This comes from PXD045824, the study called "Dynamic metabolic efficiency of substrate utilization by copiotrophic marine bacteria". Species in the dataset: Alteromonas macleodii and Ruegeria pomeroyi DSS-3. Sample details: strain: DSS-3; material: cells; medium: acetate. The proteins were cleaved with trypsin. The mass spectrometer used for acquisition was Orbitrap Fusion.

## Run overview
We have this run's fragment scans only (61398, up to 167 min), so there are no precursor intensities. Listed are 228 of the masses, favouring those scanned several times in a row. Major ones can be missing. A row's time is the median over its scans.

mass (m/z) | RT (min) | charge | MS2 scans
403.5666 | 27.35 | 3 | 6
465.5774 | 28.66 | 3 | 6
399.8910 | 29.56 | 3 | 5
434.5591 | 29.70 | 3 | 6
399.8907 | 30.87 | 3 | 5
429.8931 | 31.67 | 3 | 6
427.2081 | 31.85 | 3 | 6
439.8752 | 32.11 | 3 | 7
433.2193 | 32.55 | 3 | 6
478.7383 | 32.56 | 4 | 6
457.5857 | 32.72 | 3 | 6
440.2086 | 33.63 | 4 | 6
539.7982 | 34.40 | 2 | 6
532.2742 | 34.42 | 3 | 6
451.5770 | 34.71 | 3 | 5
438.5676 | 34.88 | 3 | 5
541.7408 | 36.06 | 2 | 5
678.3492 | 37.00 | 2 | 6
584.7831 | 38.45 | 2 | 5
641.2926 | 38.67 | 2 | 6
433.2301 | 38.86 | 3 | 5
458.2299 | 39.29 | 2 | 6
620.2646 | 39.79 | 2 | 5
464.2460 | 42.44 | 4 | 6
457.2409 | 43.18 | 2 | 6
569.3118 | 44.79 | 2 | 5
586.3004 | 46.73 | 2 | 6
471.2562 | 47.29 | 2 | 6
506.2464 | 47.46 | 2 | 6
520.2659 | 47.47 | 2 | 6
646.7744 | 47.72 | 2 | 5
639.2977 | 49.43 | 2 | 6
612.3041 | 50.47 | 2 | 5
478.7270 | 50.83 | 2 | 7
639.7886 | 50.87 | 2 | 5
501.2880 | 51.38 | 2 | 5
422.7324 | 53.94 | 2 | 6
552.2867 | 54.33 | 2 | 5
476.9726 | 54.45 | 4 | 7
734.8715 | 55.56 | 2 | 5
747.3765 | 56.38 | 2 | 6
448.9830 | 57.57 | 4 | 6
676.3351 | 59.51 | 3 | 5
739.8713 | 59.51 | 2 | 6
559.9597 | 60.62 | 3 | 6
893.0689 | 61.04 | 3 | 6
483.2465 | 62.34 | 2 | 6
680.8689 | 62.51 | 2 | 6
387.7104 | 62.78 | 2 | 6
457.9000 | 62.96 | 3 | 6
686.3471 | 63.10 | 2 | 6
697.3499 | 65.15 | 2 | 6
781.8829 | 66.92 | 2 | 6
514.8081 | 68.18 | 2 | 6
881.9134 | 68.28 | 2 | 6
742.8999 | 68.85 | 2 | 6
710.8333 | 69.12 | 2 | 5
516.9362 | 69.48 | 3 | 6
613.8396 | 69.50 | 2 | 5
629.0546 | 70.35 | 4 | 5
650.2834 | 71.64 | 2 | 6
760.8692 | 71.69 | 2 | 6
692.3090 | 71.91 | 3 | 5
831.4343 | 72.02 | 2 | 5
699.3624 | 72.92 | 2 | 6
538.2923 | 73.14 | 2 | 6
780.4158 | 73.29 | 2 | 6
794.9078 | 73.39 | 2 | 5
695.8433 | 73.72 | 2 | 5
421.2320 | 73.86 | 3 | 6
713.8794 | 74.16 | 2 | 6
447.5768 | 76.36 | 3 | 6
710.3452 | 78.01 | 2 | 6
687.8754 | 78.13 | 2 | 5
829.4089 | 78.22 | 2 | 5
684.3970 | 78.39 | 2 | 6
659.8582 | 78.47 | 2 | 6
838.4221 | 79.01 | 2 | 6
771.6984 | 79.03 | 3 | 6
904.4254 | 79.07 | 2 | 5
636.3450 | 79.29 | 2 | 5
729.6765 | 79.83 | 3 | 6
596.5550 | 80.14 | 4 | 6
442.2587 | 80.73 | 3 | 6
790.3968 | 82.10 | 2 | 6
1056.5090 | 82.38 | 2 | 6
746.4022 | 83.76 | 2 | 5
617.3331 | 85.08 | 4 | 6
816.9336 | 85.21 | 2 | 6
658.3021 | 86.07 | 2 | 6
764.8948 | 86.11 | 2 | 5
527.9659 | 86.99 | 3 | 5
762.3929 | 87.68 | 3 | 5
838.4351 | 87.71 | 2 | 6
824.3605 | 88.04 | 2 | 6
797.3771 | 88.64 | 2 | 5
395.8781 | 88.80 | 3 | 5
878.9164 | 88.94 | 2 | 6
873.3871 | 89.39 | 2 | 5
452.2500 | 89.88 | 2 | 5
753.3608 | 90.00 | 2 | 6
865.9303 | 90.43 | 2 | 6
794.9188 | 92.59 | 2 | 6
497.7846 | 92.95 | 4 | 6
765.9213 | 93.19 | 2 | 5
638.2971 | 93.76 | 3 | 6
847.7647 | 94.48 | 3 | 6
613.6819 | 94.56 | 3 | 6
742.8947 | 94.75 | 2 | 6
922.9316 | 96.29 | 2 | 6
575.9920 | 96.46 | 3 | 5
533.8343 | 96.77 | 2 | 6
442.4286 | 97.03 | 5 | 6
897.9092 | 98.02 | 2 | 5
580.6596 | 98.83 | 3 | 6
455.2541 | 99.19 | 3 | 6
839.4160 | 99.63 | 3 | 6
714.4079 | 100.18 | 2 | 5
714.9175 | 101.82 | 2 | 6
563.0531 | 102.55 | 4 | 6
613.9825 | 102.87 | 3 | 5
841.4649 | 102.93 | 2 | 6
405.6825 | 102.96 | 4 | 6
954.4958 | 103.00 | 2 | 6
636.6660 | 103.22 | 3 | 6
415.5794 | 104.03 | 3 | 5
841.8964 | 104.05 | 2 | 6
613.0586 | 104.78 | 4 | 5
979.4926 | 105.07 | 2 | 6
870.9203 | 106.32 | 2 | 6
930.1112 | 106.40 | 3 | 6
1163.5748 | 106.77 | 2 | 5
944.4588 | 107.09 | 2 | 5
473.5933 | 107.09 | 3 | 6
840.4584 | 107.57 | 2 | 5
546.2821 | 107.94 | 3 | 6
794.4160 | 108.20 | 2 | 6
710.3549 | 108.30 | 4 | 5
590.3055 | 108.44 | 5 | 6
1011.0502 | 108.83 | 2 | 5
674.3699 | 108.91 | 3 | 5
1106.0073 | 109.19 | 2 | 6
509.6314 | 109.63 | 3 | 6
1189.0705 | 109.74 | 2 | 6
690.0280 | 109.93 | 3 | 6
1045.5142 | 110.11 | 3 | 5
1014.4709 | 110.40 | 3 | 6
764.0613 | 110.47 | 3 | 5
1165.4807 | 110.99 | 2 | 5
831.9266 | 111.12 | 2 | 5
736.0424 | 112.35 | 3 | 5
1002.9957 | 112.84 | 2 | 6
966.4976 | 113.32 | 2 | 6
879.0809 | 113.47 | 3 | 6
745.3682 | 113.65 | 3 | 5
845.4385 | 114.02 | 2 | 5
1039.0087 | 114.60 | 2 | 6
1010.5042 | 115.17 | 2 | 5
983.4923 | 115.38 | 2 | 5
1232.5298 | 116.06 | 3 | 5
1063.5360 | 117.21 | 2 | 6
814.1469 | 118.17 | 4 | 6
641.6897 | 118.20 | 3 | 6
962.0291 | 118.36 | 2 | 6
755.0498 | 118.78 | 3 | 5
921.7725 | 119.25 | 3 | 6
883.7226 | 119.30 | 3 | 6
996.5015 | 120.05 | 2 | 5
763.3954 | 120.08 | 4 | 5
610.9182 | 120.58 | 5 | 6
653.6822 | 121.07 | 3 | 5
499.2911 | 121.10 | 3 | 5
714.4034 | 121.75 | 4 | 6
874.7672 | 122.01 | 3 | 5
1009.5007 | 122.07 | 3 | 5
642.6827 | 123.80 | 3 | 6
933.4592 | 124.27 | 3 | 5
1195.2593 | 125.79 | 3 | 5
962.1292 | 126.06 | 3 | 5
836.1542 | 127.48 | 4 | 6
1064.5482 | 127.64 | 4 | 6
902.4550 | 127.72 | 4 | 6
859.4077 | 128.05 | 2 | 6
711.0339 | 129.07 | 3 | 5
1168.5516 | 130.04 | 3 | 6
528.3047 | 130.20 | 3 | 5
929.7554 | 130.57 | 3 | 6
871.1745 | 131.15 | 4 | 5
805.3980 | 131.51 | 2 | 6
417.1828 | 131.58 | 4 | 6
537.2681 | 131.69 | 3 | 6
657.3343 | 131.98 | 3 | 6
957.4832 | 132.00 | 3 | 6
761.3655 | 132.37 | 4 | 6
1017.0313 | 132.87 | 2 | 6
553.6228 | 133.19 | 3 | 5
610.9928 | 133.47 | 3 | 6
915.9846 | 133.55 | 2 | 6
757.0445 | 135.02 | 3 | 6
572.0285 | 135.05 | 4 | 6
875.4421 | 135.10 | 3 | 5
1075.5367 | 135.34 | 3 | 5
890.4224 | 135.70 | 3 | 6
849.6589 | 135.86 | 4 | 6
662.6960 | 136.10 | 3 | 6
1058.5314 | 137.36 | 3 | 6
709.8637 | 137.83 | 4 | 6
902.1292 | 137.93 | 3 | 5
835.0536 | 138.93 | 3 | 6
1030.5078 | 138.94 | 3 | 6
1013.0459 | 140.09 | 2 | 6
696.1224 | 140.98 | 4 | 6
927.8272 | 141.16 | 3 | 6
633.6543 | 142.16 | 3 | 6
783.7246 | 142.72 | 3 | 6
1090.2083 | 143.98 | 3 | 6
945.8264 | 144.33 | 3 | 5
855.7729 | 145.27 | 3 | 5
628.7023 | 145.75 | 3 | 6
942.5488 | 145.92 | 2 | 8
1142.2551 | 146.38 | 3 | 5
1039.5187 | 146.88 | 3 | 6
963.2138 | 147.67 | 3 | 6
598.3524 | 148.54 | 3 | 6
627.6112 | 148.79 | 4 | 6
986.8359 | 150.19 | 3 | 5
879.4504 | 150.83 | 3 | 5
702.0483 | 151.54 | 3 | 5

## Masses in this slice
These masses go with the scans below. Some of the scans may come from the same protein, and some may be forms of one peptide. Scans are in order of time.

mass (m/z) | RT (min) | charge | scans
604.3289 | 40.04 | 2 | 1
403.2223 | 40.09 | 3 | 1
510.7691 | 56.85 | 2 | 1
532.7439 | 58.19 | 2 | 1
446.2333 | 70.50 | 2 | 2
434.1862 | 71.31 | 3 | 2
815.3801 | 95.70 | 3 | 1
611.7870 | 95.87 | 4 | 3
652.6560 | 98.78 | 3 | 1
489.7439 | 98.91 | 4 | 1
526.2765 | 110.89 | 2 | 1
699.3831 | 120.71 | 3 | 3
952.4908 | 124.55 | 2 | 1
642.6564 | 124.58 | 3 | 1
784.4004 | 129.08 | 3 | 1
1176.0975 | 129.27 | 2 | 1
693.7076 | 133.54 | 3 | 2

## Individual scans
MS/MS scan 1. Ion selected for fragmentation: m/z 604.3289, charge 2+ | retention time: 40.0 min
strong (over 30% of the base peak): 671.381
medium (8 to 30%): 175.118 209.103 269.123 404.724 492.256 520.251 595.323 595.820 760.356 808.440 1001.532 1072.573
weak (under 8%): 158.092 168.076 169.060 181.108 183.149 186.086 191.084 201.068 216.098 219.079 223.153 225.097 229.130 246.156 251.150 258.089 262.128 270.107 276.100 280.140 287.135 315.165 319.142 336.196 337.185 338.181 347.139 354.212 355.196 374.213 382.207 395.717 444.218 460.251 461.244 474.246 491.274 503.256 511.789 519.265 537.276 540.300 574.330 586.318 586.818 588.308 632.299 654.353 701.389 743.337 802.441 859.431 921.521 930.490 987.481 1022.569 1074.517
Assignment: QGTLHPISQAR
Probability correct: 0.99
Close rivals: none found
Peak identities: a2 158.092, b2-18 168.076, b2-17 169.060, y1 175.118, b2 186.086, int SQ 216.098, int LH-28 223.153, y2-17 229.130, y2 246.156, int LH 251.150, b3-18 269.123, b3-17 270.107, b3 287.135, y6(2+) 336.196, y3 374.213, b4-18 382.207, y7-18(2+) 395.717, y7(2+) 404.724, y4-17 444.218, y4 461.244, y9(2+) 511.789, b5-18 519.265, b5-17 520.251, b5 537.276, y10(2+) 540.300, y5 574.330, precursor-18(2+) 595.323, precursor-17(2+) 595.820, y6-17 654.353, y6 671.381, y7 808.440, y8 921.521, y9 1022.569
Probable second peptide in the scan: MSGAVQEAQER/2 at m/z 603.28, with b2 219.079, b3 276.100, b4 347.139, y4 503.256, y5 632.299, y6 760.356, y9 987.481, y10 1074.517

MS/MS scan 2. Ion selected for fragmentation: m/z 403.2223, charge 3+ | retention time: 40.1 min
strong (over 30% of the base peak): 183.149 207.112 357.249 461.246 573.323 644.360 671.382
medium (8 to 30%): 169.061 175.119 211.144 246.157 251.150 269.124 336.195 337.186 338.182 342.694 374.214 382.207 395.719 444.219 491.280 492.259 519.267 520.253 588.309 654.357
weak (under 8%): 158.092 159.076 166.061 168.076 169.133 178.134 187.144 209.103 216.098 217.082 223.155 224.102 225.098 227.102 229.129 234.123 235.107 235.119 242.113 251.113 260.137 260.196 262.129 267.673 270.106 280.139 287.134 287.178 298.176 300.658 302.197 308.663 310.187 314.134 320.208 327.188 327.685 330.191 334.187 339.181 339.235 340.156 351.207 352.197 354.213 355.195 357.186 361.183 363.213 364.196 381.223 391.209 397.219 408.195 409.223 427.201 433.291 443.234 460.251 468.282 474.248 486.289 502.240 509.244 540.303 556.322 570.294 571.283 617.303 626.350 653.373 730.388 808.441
The same neutral mass as scan 1, at another charge and at about the same time. The peaks in common include that scan's y1, y2, y3, y4, y6, y6(2+), y7 and y10(2+).
Assignment: QGTLHPISQAR
Probability correct: 0.99
Close rivals: none found
Peak identities: a2 158.092, int GT 159.076, b2-18 168.076, b2-17 169.061, y1 175.119, int PI-28 183.149, int PI 211.144, int SQ 216.098, int LH-28 223.155, y2-17 229.129, int HP 235.119, y2 246.157, int LH 251.150, b5-18(2+) 260.137, b3-18 269.124, b3-17 270.106, b3 287.134, int PIS 298.176, b6-18(2+) 308.663, y6-18(2+) 327.188, y6-17(2+) 327.685, int TLH-18 334.187, y6(2+) 336.195, int TLH 352.197, y3-17 357.186, y3 374.214, b4-18 382.207, y7-18(2+) 395.719, precursor-18(3+) 397.219, y4-18 443.234, y4-17 444.219, y4 461.246, b5-18 519.267, b5-17 520.253, y10(2+) 540.303, y5-18 556.322, b6-17 617.303, y6-18 653.373, y6-17 654.357, y6 671.382, b7-17 730.388, y7 808.441

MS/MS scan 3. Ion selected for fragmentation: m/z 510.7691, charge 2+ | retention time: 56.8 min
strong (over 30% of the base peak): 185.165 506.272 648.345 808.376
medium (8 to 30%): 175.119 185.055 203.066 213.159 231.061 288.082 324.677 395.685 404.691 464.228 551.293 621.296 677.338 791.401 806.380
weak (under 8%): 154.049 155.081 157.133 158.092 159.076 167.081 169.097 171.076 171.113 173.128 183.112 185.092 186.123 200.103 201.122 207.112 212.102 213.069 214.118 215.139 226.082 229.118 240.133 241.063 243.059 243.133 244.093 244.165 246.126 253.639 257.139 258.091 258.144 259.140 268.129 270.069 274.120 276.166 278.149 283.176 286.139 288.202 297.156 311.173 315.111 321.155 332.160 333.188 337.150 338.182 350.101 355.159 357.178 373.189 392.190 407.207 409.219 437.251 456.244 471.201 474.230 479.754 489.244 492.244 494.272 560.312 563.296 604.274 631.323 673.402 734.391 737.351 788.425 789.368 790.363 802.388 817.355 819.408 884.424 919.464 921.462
Assignment: VIC[Carbamidomethyl]PGGVYR
Probability correct: 0.99
Close rivals: none found
Peak identities: int PG 155.081, y1-17 158.092, y1 175.119, a2 185.165, int PGG 212.102, b2 213.159, int GGV 214.118, int IC[Carbamidomethyl]-28 246.126, int C[Carbamidomethyl]P 258.091, int IC[Carbamidomethyl] 274.120, int PGGV 311.173, int C[Carbamidomethyl]PG 315.111, y2-17 321.155, y6(2+) 324.677, y2 338.182, b3 373.189, y7(2+) 404.691, y3 437.251, y4 494.272, y5 551.293, y6-17 631.323, y6 648.345, y7 808.376, y8 921.462
Probable second peptide in the scan: VLENVGMTR/2 at m/z 509.77, with y2 276.166, y3 407.207, b4 456.244, y4 464.228, y5 563.296, y6 677.338, y7 806.380, y8 919.464

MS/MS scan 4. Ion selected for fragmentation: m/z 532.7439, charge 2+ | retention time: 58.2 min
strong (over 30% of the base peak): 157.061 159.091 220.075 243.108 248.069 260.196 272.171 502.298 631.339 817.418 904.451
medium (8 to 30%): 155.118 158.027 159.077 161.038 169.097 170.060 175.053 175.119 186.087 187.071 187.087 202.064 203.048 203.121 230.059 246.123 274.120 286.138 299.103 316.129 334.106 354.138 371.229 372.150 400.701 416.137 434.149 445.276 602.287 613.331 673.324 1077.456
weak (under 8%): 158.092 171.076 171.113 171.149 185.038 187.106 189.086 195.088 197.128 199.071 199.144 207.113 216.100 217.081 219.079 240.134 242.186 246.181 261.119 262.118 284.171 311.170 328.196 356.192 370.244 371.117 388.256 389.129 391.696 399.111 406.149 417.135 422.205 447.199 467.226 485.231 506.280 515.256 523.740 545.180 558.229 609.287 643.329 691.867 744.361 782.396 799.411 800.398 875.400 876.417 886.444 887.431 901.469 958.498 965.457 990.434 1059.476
Assignment: C[Carbamidomethyl]SWEGGQLK
Probability correct: 0.99
Close rivals: none found
Peak identities: int GQ-28 158.092, int EG-28 159.077, W immonium 159.091, int GQ 186.087, int EG 187.071, a2 220.075, b2-18 230.059, y2-18 242.186, int GGQ 243.108, int SW-28 246.123, b2 248.069, y2 260.196, int SW 274.120, int WE 316.129, int GGQL 356.192, y3-18 370.244, y3-17 371.229, int EGGQ 372.150, y3 388.256, y7-17(2+) 400.701, b3-18 416.137, b3 434.149, y4 445.276, y5 502.298, precursor-18(2+) 523.740, b4-18 545.180, y6-18 613.331, y6 631.339, y7-18 799.411, y7-17 800.398, y7 817.418, y8-18 886.444, y8-17 887.431, y8 904.451

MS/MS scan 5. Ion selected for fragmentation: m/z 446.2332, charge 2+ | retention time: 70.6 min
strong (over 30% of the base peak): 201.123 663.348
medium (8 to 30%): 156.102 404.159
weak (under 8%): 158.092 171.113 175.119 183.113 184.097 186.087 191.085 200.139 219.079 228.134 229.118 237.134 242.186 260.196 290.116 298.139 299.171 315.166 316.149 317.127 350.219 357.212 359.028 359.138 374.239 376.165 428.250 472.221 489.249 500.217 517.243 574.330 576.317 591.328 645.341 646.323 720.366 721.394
Assignment: DISMANLK
Probability correct: 0.95
Close rivals: none found
Peak identities: int AN-28 158.092, int AN 186.087, int SM-28 191.085, int NL-28 200.139, a2 201.123, int SM 219.079, int NL 228.134, b2 229.118, y2-18 242.186, y2 260.196, int SMA 290.116, b3-18 298.139, int ANL 299.171, b3 316.149, int MAN 317.127, y3-17 357.212, y3 374.239, int SMAN 404.159, y4-17 428.250, b5-18 500.217, y5 576.317, y6-18 645.341, y6-17 646.323, y6 663.348

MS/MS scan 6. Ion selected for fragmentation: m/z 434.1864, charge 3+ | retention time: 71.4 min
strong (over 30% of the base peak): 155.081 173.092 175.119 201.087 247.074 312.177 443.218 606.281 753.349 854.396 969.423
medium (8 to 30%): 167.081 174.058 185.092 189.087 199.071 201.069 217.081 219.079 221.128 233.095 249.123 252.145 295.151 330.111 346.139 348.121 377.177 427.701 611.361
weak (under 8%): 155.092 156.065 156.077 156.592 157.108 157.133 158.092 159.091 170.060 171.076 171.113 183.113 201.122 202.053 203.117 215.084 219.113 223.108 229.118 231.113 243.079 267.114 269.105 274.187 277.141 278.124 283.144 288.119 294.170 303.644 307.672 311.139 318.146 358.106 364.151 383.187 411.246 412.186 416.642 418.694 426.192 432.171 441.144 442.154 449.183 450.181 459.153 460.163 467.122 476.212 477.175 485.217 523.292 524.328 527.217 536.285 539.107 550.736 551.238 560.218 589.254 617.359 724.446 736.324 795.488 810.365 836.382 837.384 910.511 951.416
Assignment: AEMDTFYMHR
Probability correct: 0.99
Close rivals: none found
Peak identities: y2(2+) 156.592, y1-18 157.108, y1-17 158.092, a2 173.092, y1 175.119, int DT-28 189.087, int DT-18 199.071, b2 201.087, int DT 217.081, int MD-28 219.079, int TF-28 221.128, int TF-18 231.113, int MD 247.074, int TF 249.123, int MH 269.105, int FY-28 283.144, y2-17 295.151, y4(2+) 303.644, int FY 311.139, y2 312.177, int MDT-18 330.111, int DTF-18 346.139, int MDT 348.121, int DTF 364.151, y5(2+) 377.177, int TFY 412.186, y6-18(2+) 418.694, y3-17 426.192, y6(2+) 427.701, int YMH 432.171, y3 443.218, y7-18(2+) 476.212, y7(2+) 485.217, y8(2+) 550.736, y8(2+)+i 551.238, y4-17 589.254, y4 606.281, y5-17 736.324, y5 753.349, y6-18 836.382, y6 854.396, y7-18 951.416, y7 969.423

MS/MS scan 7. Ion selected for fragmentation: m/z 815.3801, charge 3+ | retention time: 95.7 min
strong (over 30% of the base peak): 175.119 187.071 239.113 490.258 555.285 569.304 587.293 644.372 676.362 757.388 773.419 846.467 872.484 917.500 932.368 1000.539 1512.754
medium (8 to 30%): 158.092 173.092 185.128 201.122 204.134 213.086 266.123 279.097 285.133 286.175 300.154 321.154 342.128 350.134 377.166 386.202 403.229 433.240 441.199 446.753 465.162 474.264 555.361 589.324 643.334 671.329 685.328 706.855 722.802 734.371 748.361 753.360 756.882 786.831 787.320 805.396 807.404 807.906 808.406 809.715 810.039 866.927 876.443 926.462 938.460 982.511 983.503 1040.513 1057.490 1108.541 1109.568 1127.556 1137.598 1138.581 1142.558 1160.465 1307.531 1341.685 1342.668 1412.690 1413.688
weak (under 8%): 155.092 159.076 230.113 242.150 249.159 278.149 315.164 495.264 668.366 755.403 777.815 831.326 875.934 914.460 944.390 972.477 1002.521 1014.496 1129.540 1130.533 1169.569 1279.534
Assignment: ADYDQTHTPMFHQVEGLALDR
Probability correct: 0.99
Close rivals: none found
Peak identities: y1-17 158.092, a2 159.076, y1 175.119, int LA 185.128, b2 187.071, int QT 230.113, int TH 239.113, int GLA 242.150, int HQ 266.123, int DY 279.097, int FH 285.133, int EGL 300.154, b3 350.134, y3-17 386.202, y3 403.229, b4 465.162, y4 474.264, y10(2+) 569.304, y6 644.372, b12(2+) 722.802, y13-17(2+) 748.361, y19(3+) 753.360, y7-18 755.403, y13(2+) 756.882, y13(2+)+i 757.388, y7 773.419, b13-18(2+) 777.815, b13(2+) 786.831, y14(2+) 807.404, y14(2+)+i 807.906, y14(2+)+2i 808.406, precursor-17(3+) 809.715, b7 831.326, y15-18(2+) 866.927, y8 872.484, y15(2+) 875.934, y16(2+) 926.462, b8 932.368, y9-17 983.503, y9 1000.539, y19(2+) 1129.540, y10 1137.598, b10 1160.465, a11 1279.534, b11 1307.531, y13 1512.754

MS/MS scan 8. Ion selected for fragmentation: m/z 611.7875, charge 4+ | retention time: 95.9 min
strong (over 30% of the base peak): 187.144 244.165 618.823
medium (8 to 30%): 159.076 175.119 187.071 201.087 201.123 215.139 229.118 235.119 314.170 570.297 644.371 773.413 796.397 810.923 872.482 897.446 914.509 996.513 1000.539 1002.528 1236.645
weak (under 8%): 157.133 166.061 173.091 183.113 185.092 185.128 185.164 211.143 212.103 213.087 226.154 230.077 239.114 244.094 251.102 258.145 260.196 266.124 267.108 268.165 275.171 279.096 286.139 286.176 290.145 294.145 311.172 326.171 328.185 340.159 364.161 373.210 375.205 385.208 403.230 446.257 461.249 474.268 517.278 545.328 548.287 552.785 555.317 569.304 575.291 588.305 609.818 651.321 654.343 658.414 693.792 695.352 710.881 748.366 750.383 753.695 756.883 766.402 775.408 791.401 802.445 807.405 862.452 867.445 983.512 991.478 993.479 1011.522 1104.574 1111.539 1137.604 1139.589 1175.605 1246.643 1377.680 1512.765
Same neutral mass as scan 7, at another charge and at about the same time. The peaks in common include scan 7's y7, y8, y9, y10, y10(2+), y13, y13(2+) and y14(2+).
Assignment: ADYDQTHTPMFHQVEGLALDR
Probability correct: 0.99
Close rivals: none found
Peak identities: a2 159.076, y1 175.119, b2 187.071, y2 290.145, y3 403.230, y4 474.268, y10(2+) 569.304, y6 644.371, y13-17(2+) 748.366, y13(2+) 756.883, y7 773.413, y14(2+) 807.405, y8 872.482, y9-17 983.512, y9 1000.539, y10 1137.604, y13 1512.765
Probable second peptide in the scan: TLAELAPHEAATLAAMPK/3 at m/z 612.33, with b2 215.139, y2 244.165, b3 286.176, y3 375.205, y5 517.278, y8 802.445, y10 1002.528, y11 1139.589, y12 1236.645

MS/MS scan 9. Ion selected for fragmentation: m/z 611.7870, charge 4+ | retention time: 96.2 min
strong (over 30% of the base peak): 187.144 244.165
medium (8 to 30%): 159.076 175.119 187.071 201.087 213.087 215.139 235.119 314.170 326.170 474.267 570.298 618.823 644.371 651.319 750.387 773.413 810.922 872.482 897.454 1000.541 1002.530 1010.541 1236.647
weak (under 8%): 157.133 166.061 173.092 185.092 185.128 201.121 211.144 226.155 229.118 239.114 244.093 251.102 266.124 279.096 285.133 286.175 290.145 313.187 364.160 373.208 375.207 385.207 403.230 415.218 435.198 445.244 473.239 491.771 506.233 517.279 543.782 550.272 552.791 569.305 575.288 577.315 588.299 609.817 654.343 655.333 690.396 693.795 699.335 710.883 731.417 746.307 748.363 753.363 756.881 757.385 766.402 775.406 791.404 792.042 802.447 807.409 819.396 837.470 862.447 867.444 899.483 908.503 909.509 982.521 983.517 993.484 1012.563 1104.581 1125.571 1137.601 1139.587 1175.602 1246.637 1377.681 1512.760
Same neutral mass as scan 7, at another charge and at about the same time. Recurring here: scan 7's y8, y9, y10, y10(2+), y13, y13(2+), y14(2+) and y19(3+).
Assignment: ADYDQTHTPMFHQVEGLALDR
Probability correct: 0.99
Close rivals: none found
Peak identities: a2 159.076, y1 175.119, b2 187.071, y2 290.145, y3 403.230, y4 474.267, y9-18(2+) 491.771, y10(2+) 569.305, y6 644.371, y13-17(2+) 748.363, y19(3+) 753.363, y13(2+) 756.881, y13(2+)+i 757.385, y7 773.413, y14(2+) 807.409, y8 872.482, y9-17 983.517, y9 1000.541, y10 1137.601, y13 1512.760
Probable second peptide in the scan: TLAELAPHEAATLAAMPK/3 at m/z 612.33, with b2 215.139, y2 244.165, b3 286.175, y3 375.207, b4 415.218, y5 517.279, y8 802.447, y10 1002.530, y11 1139.587, y12 1236.647

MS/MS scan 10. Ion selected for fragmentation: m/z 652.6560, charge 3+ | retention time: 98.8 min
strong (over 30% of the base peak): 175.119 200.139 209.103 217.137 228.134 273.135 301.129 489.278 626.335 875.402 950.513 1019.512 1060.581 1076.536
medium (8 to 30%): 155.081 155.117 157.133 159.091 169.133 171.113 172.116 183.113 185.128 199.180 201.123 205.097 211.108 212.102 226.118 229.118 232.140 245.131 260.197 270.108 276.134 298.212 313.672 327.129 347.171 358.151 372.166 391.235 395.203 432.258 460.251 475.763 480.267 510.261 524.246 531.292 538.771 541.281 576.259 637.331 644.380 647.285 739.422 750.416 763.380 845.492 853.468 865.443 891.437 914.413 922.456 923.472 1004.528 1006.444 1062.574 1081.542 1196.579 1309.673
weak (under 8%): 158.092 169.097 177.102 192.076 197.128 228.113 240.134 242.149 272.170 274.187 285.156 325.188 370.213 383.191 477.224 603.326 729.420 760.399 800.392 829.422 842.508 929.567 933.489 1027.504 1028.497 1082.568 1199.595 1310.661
Assignment: HYGFAALDMPNLHGGLSR
Probability correct: 0.99
Close rivals: none found
Peak identities: y1-17 158.092, y1 175.119, a2 273.135, int GFA 276.134, b2 301.129, y6(2+) 313.672, int PNL 325.188, int GFAA 347.171, b3 358.151, y7(2+) 370.213, y4 432.258, y9(2+) 475.763, y5 489.278, y10(2+) 541.281, b5 576.259, y6 626.335, b6 647.285, y7 739.422, y8 853.468, b8 875.402, b17(2+) 891.437, y9-17 933.489, y9 950.513, b9 1006.444, y10 1081.542, y11 1196.579, y12 1309.673
Probable second peptide in the scan: NIGPGDLLEYGR/2 at m/z 652.33, with b2 228.134, y2 232.140, b3 285.156, y3 395.203, y4 524.246, y5 637.331, y6 750.416, y7 865.443, y8 922.456, y9 1019.512, y10 1076.536

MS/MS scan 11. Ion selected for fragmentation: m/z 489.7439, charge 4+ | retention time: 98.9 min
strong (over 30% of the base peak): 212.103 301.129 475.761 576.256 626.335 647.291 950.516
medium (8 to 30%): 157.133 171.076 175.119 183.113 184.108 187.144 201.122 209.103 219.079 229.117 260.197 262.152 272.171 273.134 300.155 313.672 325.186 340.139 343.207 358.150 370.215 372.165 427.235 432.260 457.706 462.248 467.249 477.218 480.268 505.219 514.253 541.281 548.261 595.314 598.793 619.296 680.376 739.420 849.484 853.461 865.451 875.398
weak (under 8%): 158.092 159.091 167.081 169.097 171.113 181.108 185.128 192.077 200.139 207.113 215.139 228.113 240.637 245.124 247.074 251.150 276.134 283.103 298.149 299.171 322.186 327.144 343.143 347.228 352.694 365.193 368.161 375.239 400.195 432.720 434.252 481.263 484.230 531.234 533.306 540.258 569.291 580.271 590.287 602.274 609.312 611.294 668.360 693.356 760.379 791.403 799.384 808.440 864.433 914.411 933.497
The same neutral mass as scan 10, in a different charge state and at about the same time. Shared peaks include scan 10's y6, y6(2+), y7, y7(2+), y8, y9, y9(2+) and y10(2+).
Assignment: HYGFAALDMPNLHGGLSR
Probability correct: 0.99
Close rivals: none found
Peak identities: int AL-28 157.133, y1-17 158.092, int GL 171.113, y1 175.119, int LS-18 183.113, int PN-28 184.108, int AL 185.128, int LS 201.122, int PN 212.103, int DM-28 219.079, int LD 229.117, y2-17 245.124, int DM 247.074, int LH 251.150, y2 262.152, a2 273.134, int GFA 276.134, int ALD 300.155, b2 301.129, y6(2+) 313.672, int PNL 325.186, b3-18 340.139, int MPN 343.143, b3 358.150, int NLH 365.193, int YGF 368.161, y7(2+) 370.215, y3 375.239, y8(2+) 427.235, y4 432.260, int PNLH 462.248, y9-17(2+) 467.249, y9(2+) 475.761, b4 505.219, y10(2+) 541.281, a5 548.261, b5 576.256, y11-17(2+) 590.287, y11(2+) 598.793, y6-17 609.312, a6 619.296, y6 626.335, b6 647.291, y7 739.420, b7 760.379, y15-17(2+) 791.403, y8 853.461, b8 875.398, y9-17 933.497, y9 950.516
Probable second peptide in the scan: AHYPAATTLLDGFDHAPR/4 at m/z 489.00, with b2 209.103, y2 272.171, y3 343.207, b3 372.165, y4 480.268, b5 540.258, b6 611.294, y7 799.384, y8 914.411

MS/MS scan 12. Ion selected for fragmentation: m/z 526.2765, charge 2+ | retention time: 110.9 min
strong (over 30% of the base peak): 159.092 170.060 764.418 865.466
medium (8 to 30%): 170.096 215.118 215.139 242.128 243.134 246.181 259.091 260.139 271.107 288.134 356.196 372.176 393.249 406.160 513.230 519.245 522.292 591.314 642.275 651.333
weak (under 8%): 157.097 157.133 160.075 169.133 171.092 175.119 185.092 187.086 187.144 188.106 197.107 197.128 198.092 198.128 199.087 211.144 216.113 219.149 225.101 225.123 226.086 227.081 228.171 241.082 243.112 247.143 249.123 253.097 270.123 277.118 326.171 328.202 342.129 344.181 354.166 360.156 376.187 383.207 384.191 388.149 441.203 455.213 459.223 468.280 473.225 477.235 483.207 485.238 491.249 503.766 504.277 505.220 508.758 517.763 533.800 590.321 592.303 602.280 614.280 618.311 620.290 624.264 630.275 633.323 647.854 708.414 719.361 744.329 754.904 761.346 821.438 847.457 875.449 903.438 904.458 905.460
Assignment: WTLEEFVK
Probability correct: 0.99
Close rivals: none found
Peak identities: W immonium 159.092, int TL-28 187.144, int TL-18 197.128, int TL 215.139, int FV-28 219.149, int LE-18 225.123, y2-18 228.171, int EE-18 241.082, int LE 243.134, y2 246.181, int FV 247.143, int EF-28 249.123, int EE 259.091, a2 260.139, b2-18 270.123, int EF 277.118, b2 288.134, y5(2+) 326.171, int TLE 344.181, int LEE-18 354.166, int LEE 372.176, int EFV 376.187, b3-18 383.207, int EEF-18 388.149, y3 393.249, int EEF 406.160, int TLEE 473.225, y4-18 504.277, precursor-17(2+) 517.763, int LEEF 519.245, y4 522.292, y5-18 633.323, y5 651.333, y6 764.418, y7-18 847.457, y7 865.466

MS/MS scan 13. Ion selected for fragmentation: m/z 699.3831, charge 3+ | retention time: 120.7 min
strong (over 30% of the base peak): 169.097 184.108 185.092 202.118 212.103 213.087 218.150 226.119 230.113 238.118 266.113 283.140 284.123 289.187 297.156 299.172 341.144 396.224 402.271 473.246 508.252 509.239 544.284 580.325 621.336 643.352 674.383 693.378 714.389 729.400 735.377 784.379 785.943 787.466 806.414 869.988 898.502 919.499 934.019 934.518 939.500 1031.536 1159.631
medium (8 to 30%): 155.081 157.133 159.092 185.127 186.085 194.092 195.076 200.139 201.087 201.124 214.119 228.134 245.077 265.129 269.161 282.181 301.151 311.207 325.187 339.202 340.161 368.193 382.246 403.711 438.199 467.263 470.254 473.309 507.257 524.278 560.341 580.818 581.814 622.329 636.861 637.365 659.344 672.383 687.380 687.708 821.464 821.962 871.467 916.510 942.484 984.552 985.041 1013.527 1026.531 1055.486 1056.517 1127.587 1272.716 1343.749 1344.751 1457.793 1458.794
Assignment: QTAGPALNALKDEINSALAAK
Probability correct: 0.99
Close rivals: none found
Peak identities: int GP 155.081, int AL-28 157.133, int PA 169.097, int AL 185.127, int NA 186.085, y2-18 200.139, y2-17 201.124, a2 202.118, b2-18 212.103, b2-17 213.087, y2 218.150, int AGP 226.119, int LN 228.134, b2 230.113, int DE 245.077, int PAL 282.181, b3-18 283.140, b3-17 284.123, y3 289.187, int AGPA 297.156, int ALN 299.172, b3 301.151, int GPAL 339.202, b4-18 340.161, b4-17 341.144, int PALN 396.224, y4 402.271, b5-17 438.199, int PALNA 467.263, y5 473.309, b6-18 508.252, b6-17 509.239, y6 560.341, y11(2+) 580.325, b12-18(2+) 581.814, b7-18 621.336, y12(2+) 636.861, y12(2+)+i 637.365, y13(2+) 672.383, y7 674.383, precursor-18(3+) 693.378, y14(2+) 729.400, b8-18 735.377, y15(2+) 785.943, y8 787.466, b9-18 806.414, y16(2+) 821.464, y16(2+)+i 821.962, y17(2+) 869.988, y18(2+) 898.502, y9 916.510, b10-18 919.499, y19(2+) 934.019, y19(2+)+i 934.518, y10-18 1013.527, y10 1031.536, y11 1159.631, y12 1272.716, y13 1343.749, y13+i 1344.751, y14 1457.793, y14+i 1458.794

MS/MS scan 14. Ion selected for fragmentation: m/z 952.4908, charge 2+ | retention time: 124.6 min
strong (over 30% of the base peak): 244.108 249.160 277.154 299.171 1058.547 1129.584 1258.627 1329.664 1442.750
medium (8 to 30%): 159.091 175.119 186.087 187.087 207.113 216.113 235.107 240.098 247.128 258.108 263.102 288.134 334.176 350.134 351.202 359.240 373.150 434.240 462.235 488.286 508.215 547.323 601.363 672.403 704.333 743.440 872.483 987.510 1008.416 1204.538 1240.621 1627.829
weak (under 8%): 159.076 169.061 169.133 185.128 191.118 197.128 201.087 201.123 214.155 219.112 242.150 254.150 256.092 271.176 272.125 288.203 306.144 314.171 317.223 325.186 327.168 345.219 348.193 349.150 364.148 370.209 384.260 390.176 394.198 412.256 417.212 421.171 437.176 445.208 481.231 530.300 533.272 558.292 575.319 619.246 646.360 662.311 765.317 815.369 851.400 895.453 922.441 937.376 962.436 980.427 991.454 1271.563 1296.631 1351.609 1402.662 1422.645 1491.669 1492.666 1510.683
Assignment: YLGQIAEAADEAAIEAIR
Probability correct: 0.99
Close rivals: none found
Peak identities: y1 175.119, int IA 185.128, int GQ 186.087, int AE 201.087, int QI-28 214.155, int QI 242.150, a2 249.160, int AAD 258.108, y2-17 271.176, int AEA 272.125, b2 277.154, y2 288.203, int LGQ 299.171, int IAE 314.171, b3 334.176, y3 359.240, int GQIA 370.209, int LGQI 412.256, a4 434.240, b4-17 445.208, b4 462.235, y4 488.286, a5 547.323, b5-17 558.292, b5 575.319, y5 601.363, b6 646.360, y6 672.403, y7 743.440, y8 872.483, y9 987.510, y10 1058.547, y11 1129.584, y12-18 1240.621, y12 1258.627, y13 1329.664, y14 1442.750, y16 1627.829
Probable second peptide in the scan: GWEQPSDHAPVFASFDL/2 at m/z 951.93, with b2 244.108, y2 247.128, b3 373.150, y3 394.198, y4 481.231, y8 895.453, b8 937.376, b9 1008.416, b11 1204.538, b12 1351.609, y13 1402.662, b13 1422.645

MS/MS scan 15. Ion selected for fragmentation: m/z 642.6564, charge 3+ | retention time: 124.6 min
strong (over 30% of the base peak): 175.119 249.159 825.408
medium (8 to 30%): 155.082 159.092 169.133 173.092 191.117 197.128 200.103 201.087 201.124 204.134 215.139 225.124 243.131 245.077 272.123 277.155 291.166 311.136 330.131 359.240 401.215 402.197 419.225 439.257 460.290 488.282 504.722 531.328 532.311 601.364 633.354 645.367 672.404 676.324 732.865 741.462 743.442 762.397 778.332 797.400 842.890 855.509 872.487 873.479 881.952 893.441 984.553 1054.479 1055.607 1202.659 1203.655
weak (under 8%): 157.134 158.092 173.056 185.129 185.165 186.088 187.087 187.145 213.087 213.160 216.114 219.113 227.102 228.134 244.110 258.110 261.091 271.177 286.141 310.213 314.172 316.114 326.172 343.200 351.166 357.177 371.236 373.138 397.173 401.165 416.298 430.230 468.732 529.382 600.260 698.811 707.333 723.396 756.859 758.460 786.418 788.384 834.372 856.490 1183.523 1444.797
Against scan 14, the neutral mass is about 21.98 Da heavier. Shared peaks include that scan's b2, y1, y3, y4, y5, y6, y7 and y8.
Assignment: YLGQIAEAADEAAIEAIR plus a sodium ion in place of a proton (+21.982 Da), site not determined
Probability correct: 0.90
Close rivals: none found
Peak identities: y1-17 158.092, y1 175.119, a2 249.159, y2-17 271.177, int AEA 272.123, b2 277.155, int IAE 314.172, y3 359.240, y4 488.282, y5 601.364, y6 672.404, y13(2+) 676.324, y14(2+) 732.865, y7 743.442, y15-17(2+) 788.384, y16(2+) 825.408, y8 872.487, y17(2+) 881.952, b10 1054.479, b11 1183.523

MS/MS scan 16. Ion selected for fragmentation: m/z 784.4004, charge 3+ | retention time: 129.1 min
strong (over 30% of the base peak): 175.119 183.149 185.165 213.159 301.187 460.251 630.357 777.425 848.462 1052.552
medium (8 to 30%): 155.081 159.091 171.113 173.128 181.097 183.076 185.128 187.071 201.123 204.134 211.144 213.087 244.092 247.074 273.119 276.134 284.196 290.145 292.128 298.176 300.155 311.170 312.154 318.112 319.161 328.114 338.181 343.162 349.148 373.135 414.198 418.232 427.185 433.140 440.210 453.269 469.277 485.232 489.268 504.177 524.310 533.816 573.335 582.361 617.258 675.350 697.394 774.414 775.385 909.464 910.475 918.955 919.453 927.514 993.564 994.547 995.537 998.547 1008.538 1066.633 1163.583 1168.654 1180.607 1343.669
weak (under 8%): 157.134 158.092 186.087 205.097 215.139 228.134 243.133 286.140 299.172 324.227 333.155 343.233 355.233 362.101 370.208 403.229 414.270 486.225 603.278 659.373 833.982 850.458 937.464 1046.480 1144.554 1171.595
Assignment: VIAAGGIDPDVYQGFAFGIGIDR
Probability correct: 0.90
Close rivals: none found
Peak identities: int IA-28 157.134, y1-17 158.092, int GI 171.113, y1 175.119, int IA 185.128, a2 185.165, int QG 186.087, int GF 205.097, int DP 213.087, b2 213.159, int GGI 228.134, y2-17 273.119, int GFA 276.134, b3 284.196, int GID 286.140, y2 290.145, int YQ 292.128, int AGGI 299.172, int PDV 312.154, int DPD 328.114, int QGF 333.155, int GGID 343.162, int YQG 349.148, b4 355.233, y3 403.229, int DPDV 427.185, y4 460.251, b6 469.277, y9-18(2+) 489.268, y5 573.335, b7 582.361, int PDVYQ 603.278, y6 630.357, b8 697.394, y7 777.425, y8 848.462, b10 909.464, b10+i 910.475, y9 995.537, b11 1008.538, y10 1052.552, y11-17 1163.583, b12 1171.595, y11 1180.607, y12 1343.669

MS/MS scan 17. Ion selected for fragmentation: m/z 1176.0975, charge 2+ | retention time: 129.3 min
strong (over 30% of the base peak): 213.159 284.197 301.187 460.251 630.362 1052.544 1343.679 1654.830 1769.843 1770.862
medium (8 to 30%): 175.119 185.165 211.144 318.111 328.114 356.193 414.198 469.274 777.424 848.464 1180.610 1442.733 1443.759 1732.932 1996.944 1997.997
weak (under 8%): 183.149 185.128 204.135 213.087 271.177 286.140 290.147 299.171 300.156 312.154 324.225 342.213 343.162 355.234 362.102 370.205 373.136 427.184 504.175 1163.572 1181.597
Same neutral mass as scan 16, in a different charge state and at about the same time. Recurring here: that scan's y2, y4, y6, y7, y8, y10, y11 and y12.
Assignment: VIAAGGIDPDVYQGFAFGIGIDR
Probability correct: 0.90
Close rivals: none found
Peak identities: y1 175.119, int IA 185.128, a2 185.165, int DP 213.087, b2 213.159, b3 284.197, int GID 286.140, y2 290.147, int AGGI 299.171, int PDV 312.154, int DPD 328.114, int GGID 343.162, b4 355.234, int DPDV 427.184, y4 460.251, b6 469.274, y6 630.362, y7 777.424, y8 848.464, y10 1052.544, y11-17 1163.572, y11 1180.610, y12 1343.679, y13 1442.733, y15 1654.830, y16 1769.843, y19 1996.944

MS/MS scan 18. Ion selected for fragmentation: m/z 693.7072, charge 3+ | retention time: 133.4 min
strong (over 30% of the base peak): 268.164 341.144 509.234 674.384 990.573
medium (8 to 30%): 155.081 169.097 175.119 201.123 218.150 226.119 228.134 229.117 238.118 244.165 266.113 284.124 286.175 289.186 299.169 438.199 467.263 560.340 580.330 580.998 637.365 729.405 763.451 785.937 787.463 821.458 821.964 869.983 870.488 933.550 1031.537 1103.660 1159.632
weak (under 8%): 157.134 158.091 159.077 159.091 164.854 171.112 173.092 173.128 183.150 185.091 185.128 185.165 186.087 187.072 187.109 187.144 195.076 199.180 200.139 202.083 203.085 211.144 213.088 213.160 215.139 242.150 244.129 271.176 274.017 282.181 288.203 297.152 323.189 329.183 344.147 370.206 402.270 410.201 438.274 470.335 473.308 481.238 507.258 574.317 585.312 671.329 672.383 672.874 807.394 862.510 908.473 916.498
Compared with scan 13, this peptide measures about 17.03 Da lighter. Shared peaks include that scan's y10, y11, y11(2+), y13(2+), y14(2+), y15(2+), y16(2+) and y17(2+). Moved by the same mass: that scan's b2 to 213.088, b3 to 284.124.
Assignment: [Gln->pyro-Glu]-QTAGPALNALKDEINSALAAK
Probability correct: 0.99
Close rivals: none found
Peak identities: int GP 155.081, int AL-28 157.134, int NA-28 158.091, int SA 159.077, int PA 169.097, int TA 173.092, a2 185.091, int AL 185.128, int NA 186.087, b2-18 195.076, y2-18 200.139, y2-17 201.123, int NS 202.083, b2 213.088, y2 218.150, int AGP 226.119, int LN 228.134, int KD 244.129, b3-18 266.113, y3-18 271.176, int PAL 282.181, b3 284.124, y3 289.186, int ALN 299.169, y7-17(2+) 329.183, b4 341.144, int ALNA 370.206, y4 402.270, a5 410.201, b5 438.199, int PALNA 467.263, y5 473.308, a6 481.238, y10-18(2+) 507.258, b6 509.234, y6 560.340, y11(2+) 580.330, y13(2+) 672.383, y7 674.384, y14(2+) 729.405, y15(2+) 785.937, y8 787.463, b9 807.394, y16(2+) 821.458, y16(2+)+i 821.964, y17(2+) 869.983, y17(2+)+i 870.488, y9 916.498, y10 1031.537, y11 1159.632

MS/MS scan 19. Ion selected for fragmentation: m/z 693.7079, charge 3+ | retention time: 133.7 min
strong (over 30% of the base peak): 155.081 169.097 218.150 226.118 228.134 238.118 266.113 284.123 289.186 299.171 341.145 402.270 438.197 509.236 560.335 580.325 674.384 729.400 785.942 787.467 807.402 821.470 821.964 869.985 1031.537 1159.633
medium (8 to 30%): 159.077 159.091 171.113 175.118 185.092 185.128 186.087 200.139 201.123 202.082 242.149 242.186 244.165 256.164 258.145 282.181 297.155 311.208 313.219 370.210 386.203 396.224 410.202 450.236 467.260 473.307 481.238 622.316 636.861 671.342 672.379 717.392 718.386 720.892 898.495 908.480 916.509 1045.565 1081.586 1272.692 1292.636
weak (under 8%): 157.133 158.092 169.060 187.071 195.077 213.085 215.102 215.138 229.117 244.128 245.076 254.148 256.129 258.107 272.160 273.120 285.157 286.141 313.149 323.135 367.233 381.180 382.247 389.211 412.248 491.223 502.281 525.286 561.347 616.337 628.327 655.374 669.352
Same precursor as scan 18 and at about the same time. Shared peaks include scan 18's y10, y11, y11(2+), y13(2+), y14(2+), y15(2+), y16(2+) and y17(2+).
Assignment: [Gln->pyro-Glu]-QTAGPALNALKDEINSALAAK
Probability correct: 0.99
Close rivals: none found
Peak identities: int GP 155.081, int AL-28 157.133, int NA-28 158.092, int SA 159.077, int PA 169.097, a2 185.092, int AL 185.128, int NA 186.087, b2-18 195.077, y2-18 200.139, y2-17 201.123, int NS 202.082, b2 213.085, y2 218.150, int AGP 226.118, int LN 228.134, int LK 242.186, int KD 244.128, int DE 245.076, a3 256.129, int ALA 256.164, b3-18 266.113, y3-17 272.160, int NSA 273.120, int PAL 282.181, b3 284.123, y3 289.186, int AGPA 297.155, int ALN 299.171, a4 313.149, b4-18 323.135, b4 341.145, int ALNA 370.210, int INSA 386.203, int PALN 396.224, y4 402.270, a5 410.202, b5 438.197, int PALNA 467.260, y5 473.307, a6 481.238, b6-18 491.223, b6 509.236, y6 560.335, y11(2+) 580.325, b7 622.316, y12(2+) 636.861, y13(2+) 672.379, y7 674.384, y14-17(2+) 720.892, y14(2+) 729.400, y15(2+) 785.942, y8 787.467, b9 807.402, y16(2+) 821.470, y16(2+)+i 821.964, y17(2+) 869.985, y18(2+) 898.495, y9 916.509, y10 1031.537, y11 1159.633, b13 1292.636

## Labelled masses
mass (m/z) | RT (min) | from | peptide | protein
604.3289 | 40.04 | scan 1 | QGTLHPISQAR | pheS
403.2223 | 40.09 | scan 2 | QGTLHPISQAR | pheS
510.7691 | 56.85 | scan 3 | VIC[Carbamidomethyl]PGGVYR | pheS
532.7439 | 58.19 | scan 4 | C[Carbamidomethyl]SWEGGQLK | pheS
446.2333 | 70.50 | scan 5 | DISMANLK | pheS
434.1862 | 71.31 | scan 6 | AEMDTFYMHR | pheS
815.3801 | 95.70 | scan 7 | ADYDQTHTPMFHQVEGLALDR | pheS
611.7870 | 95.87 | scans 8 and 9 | ADYDQTHTPMFHQVEGLALDR | pheS
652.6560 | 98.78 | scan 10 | HYGFAALDMPNLHGGLSR | pheS
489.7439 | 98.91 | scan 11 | HYGFAALDMPNLHGGLSR | pheS
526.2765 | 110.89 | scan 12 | WTLEEFVK | pheS
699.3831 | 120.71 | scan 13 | QTAGPALNALKDEINSALAAK | pheS
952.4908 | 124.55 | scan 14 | YLGQIAEAADEAAIEAIR | pheS
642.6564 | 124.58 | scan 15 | YLGQIAEAADEAAIEAIR + a sodium ion in place of a proton (+21.982 Da) (site open) | pheS
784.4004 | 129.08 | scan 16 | VIAAGGIDPDVYQGFAFGIGIDR | pheS
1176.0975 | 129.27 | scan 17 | VIAAGGIDPDVYQGFAFGIGIDR | pheS
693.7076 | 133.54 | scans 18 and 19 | [Gln->pyro-Glu]-QTAGPALNALKDEINSALAAK | pheS

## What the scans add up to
- Scans 1, 2, 3, 4, 5, 6, 7, 8, 9, 10, 11, 12, 13, 14, 15, 16, 17, 18 and 19: 11 peptides of Phenylalanine--tRNA ligase alpha subunit (pheS, Q5LMG9). These scans cover residues 8-25, 51-71, 100-110, 150-159, 191-236, 266-274, 294-316 and 340-357 of its 357 residues.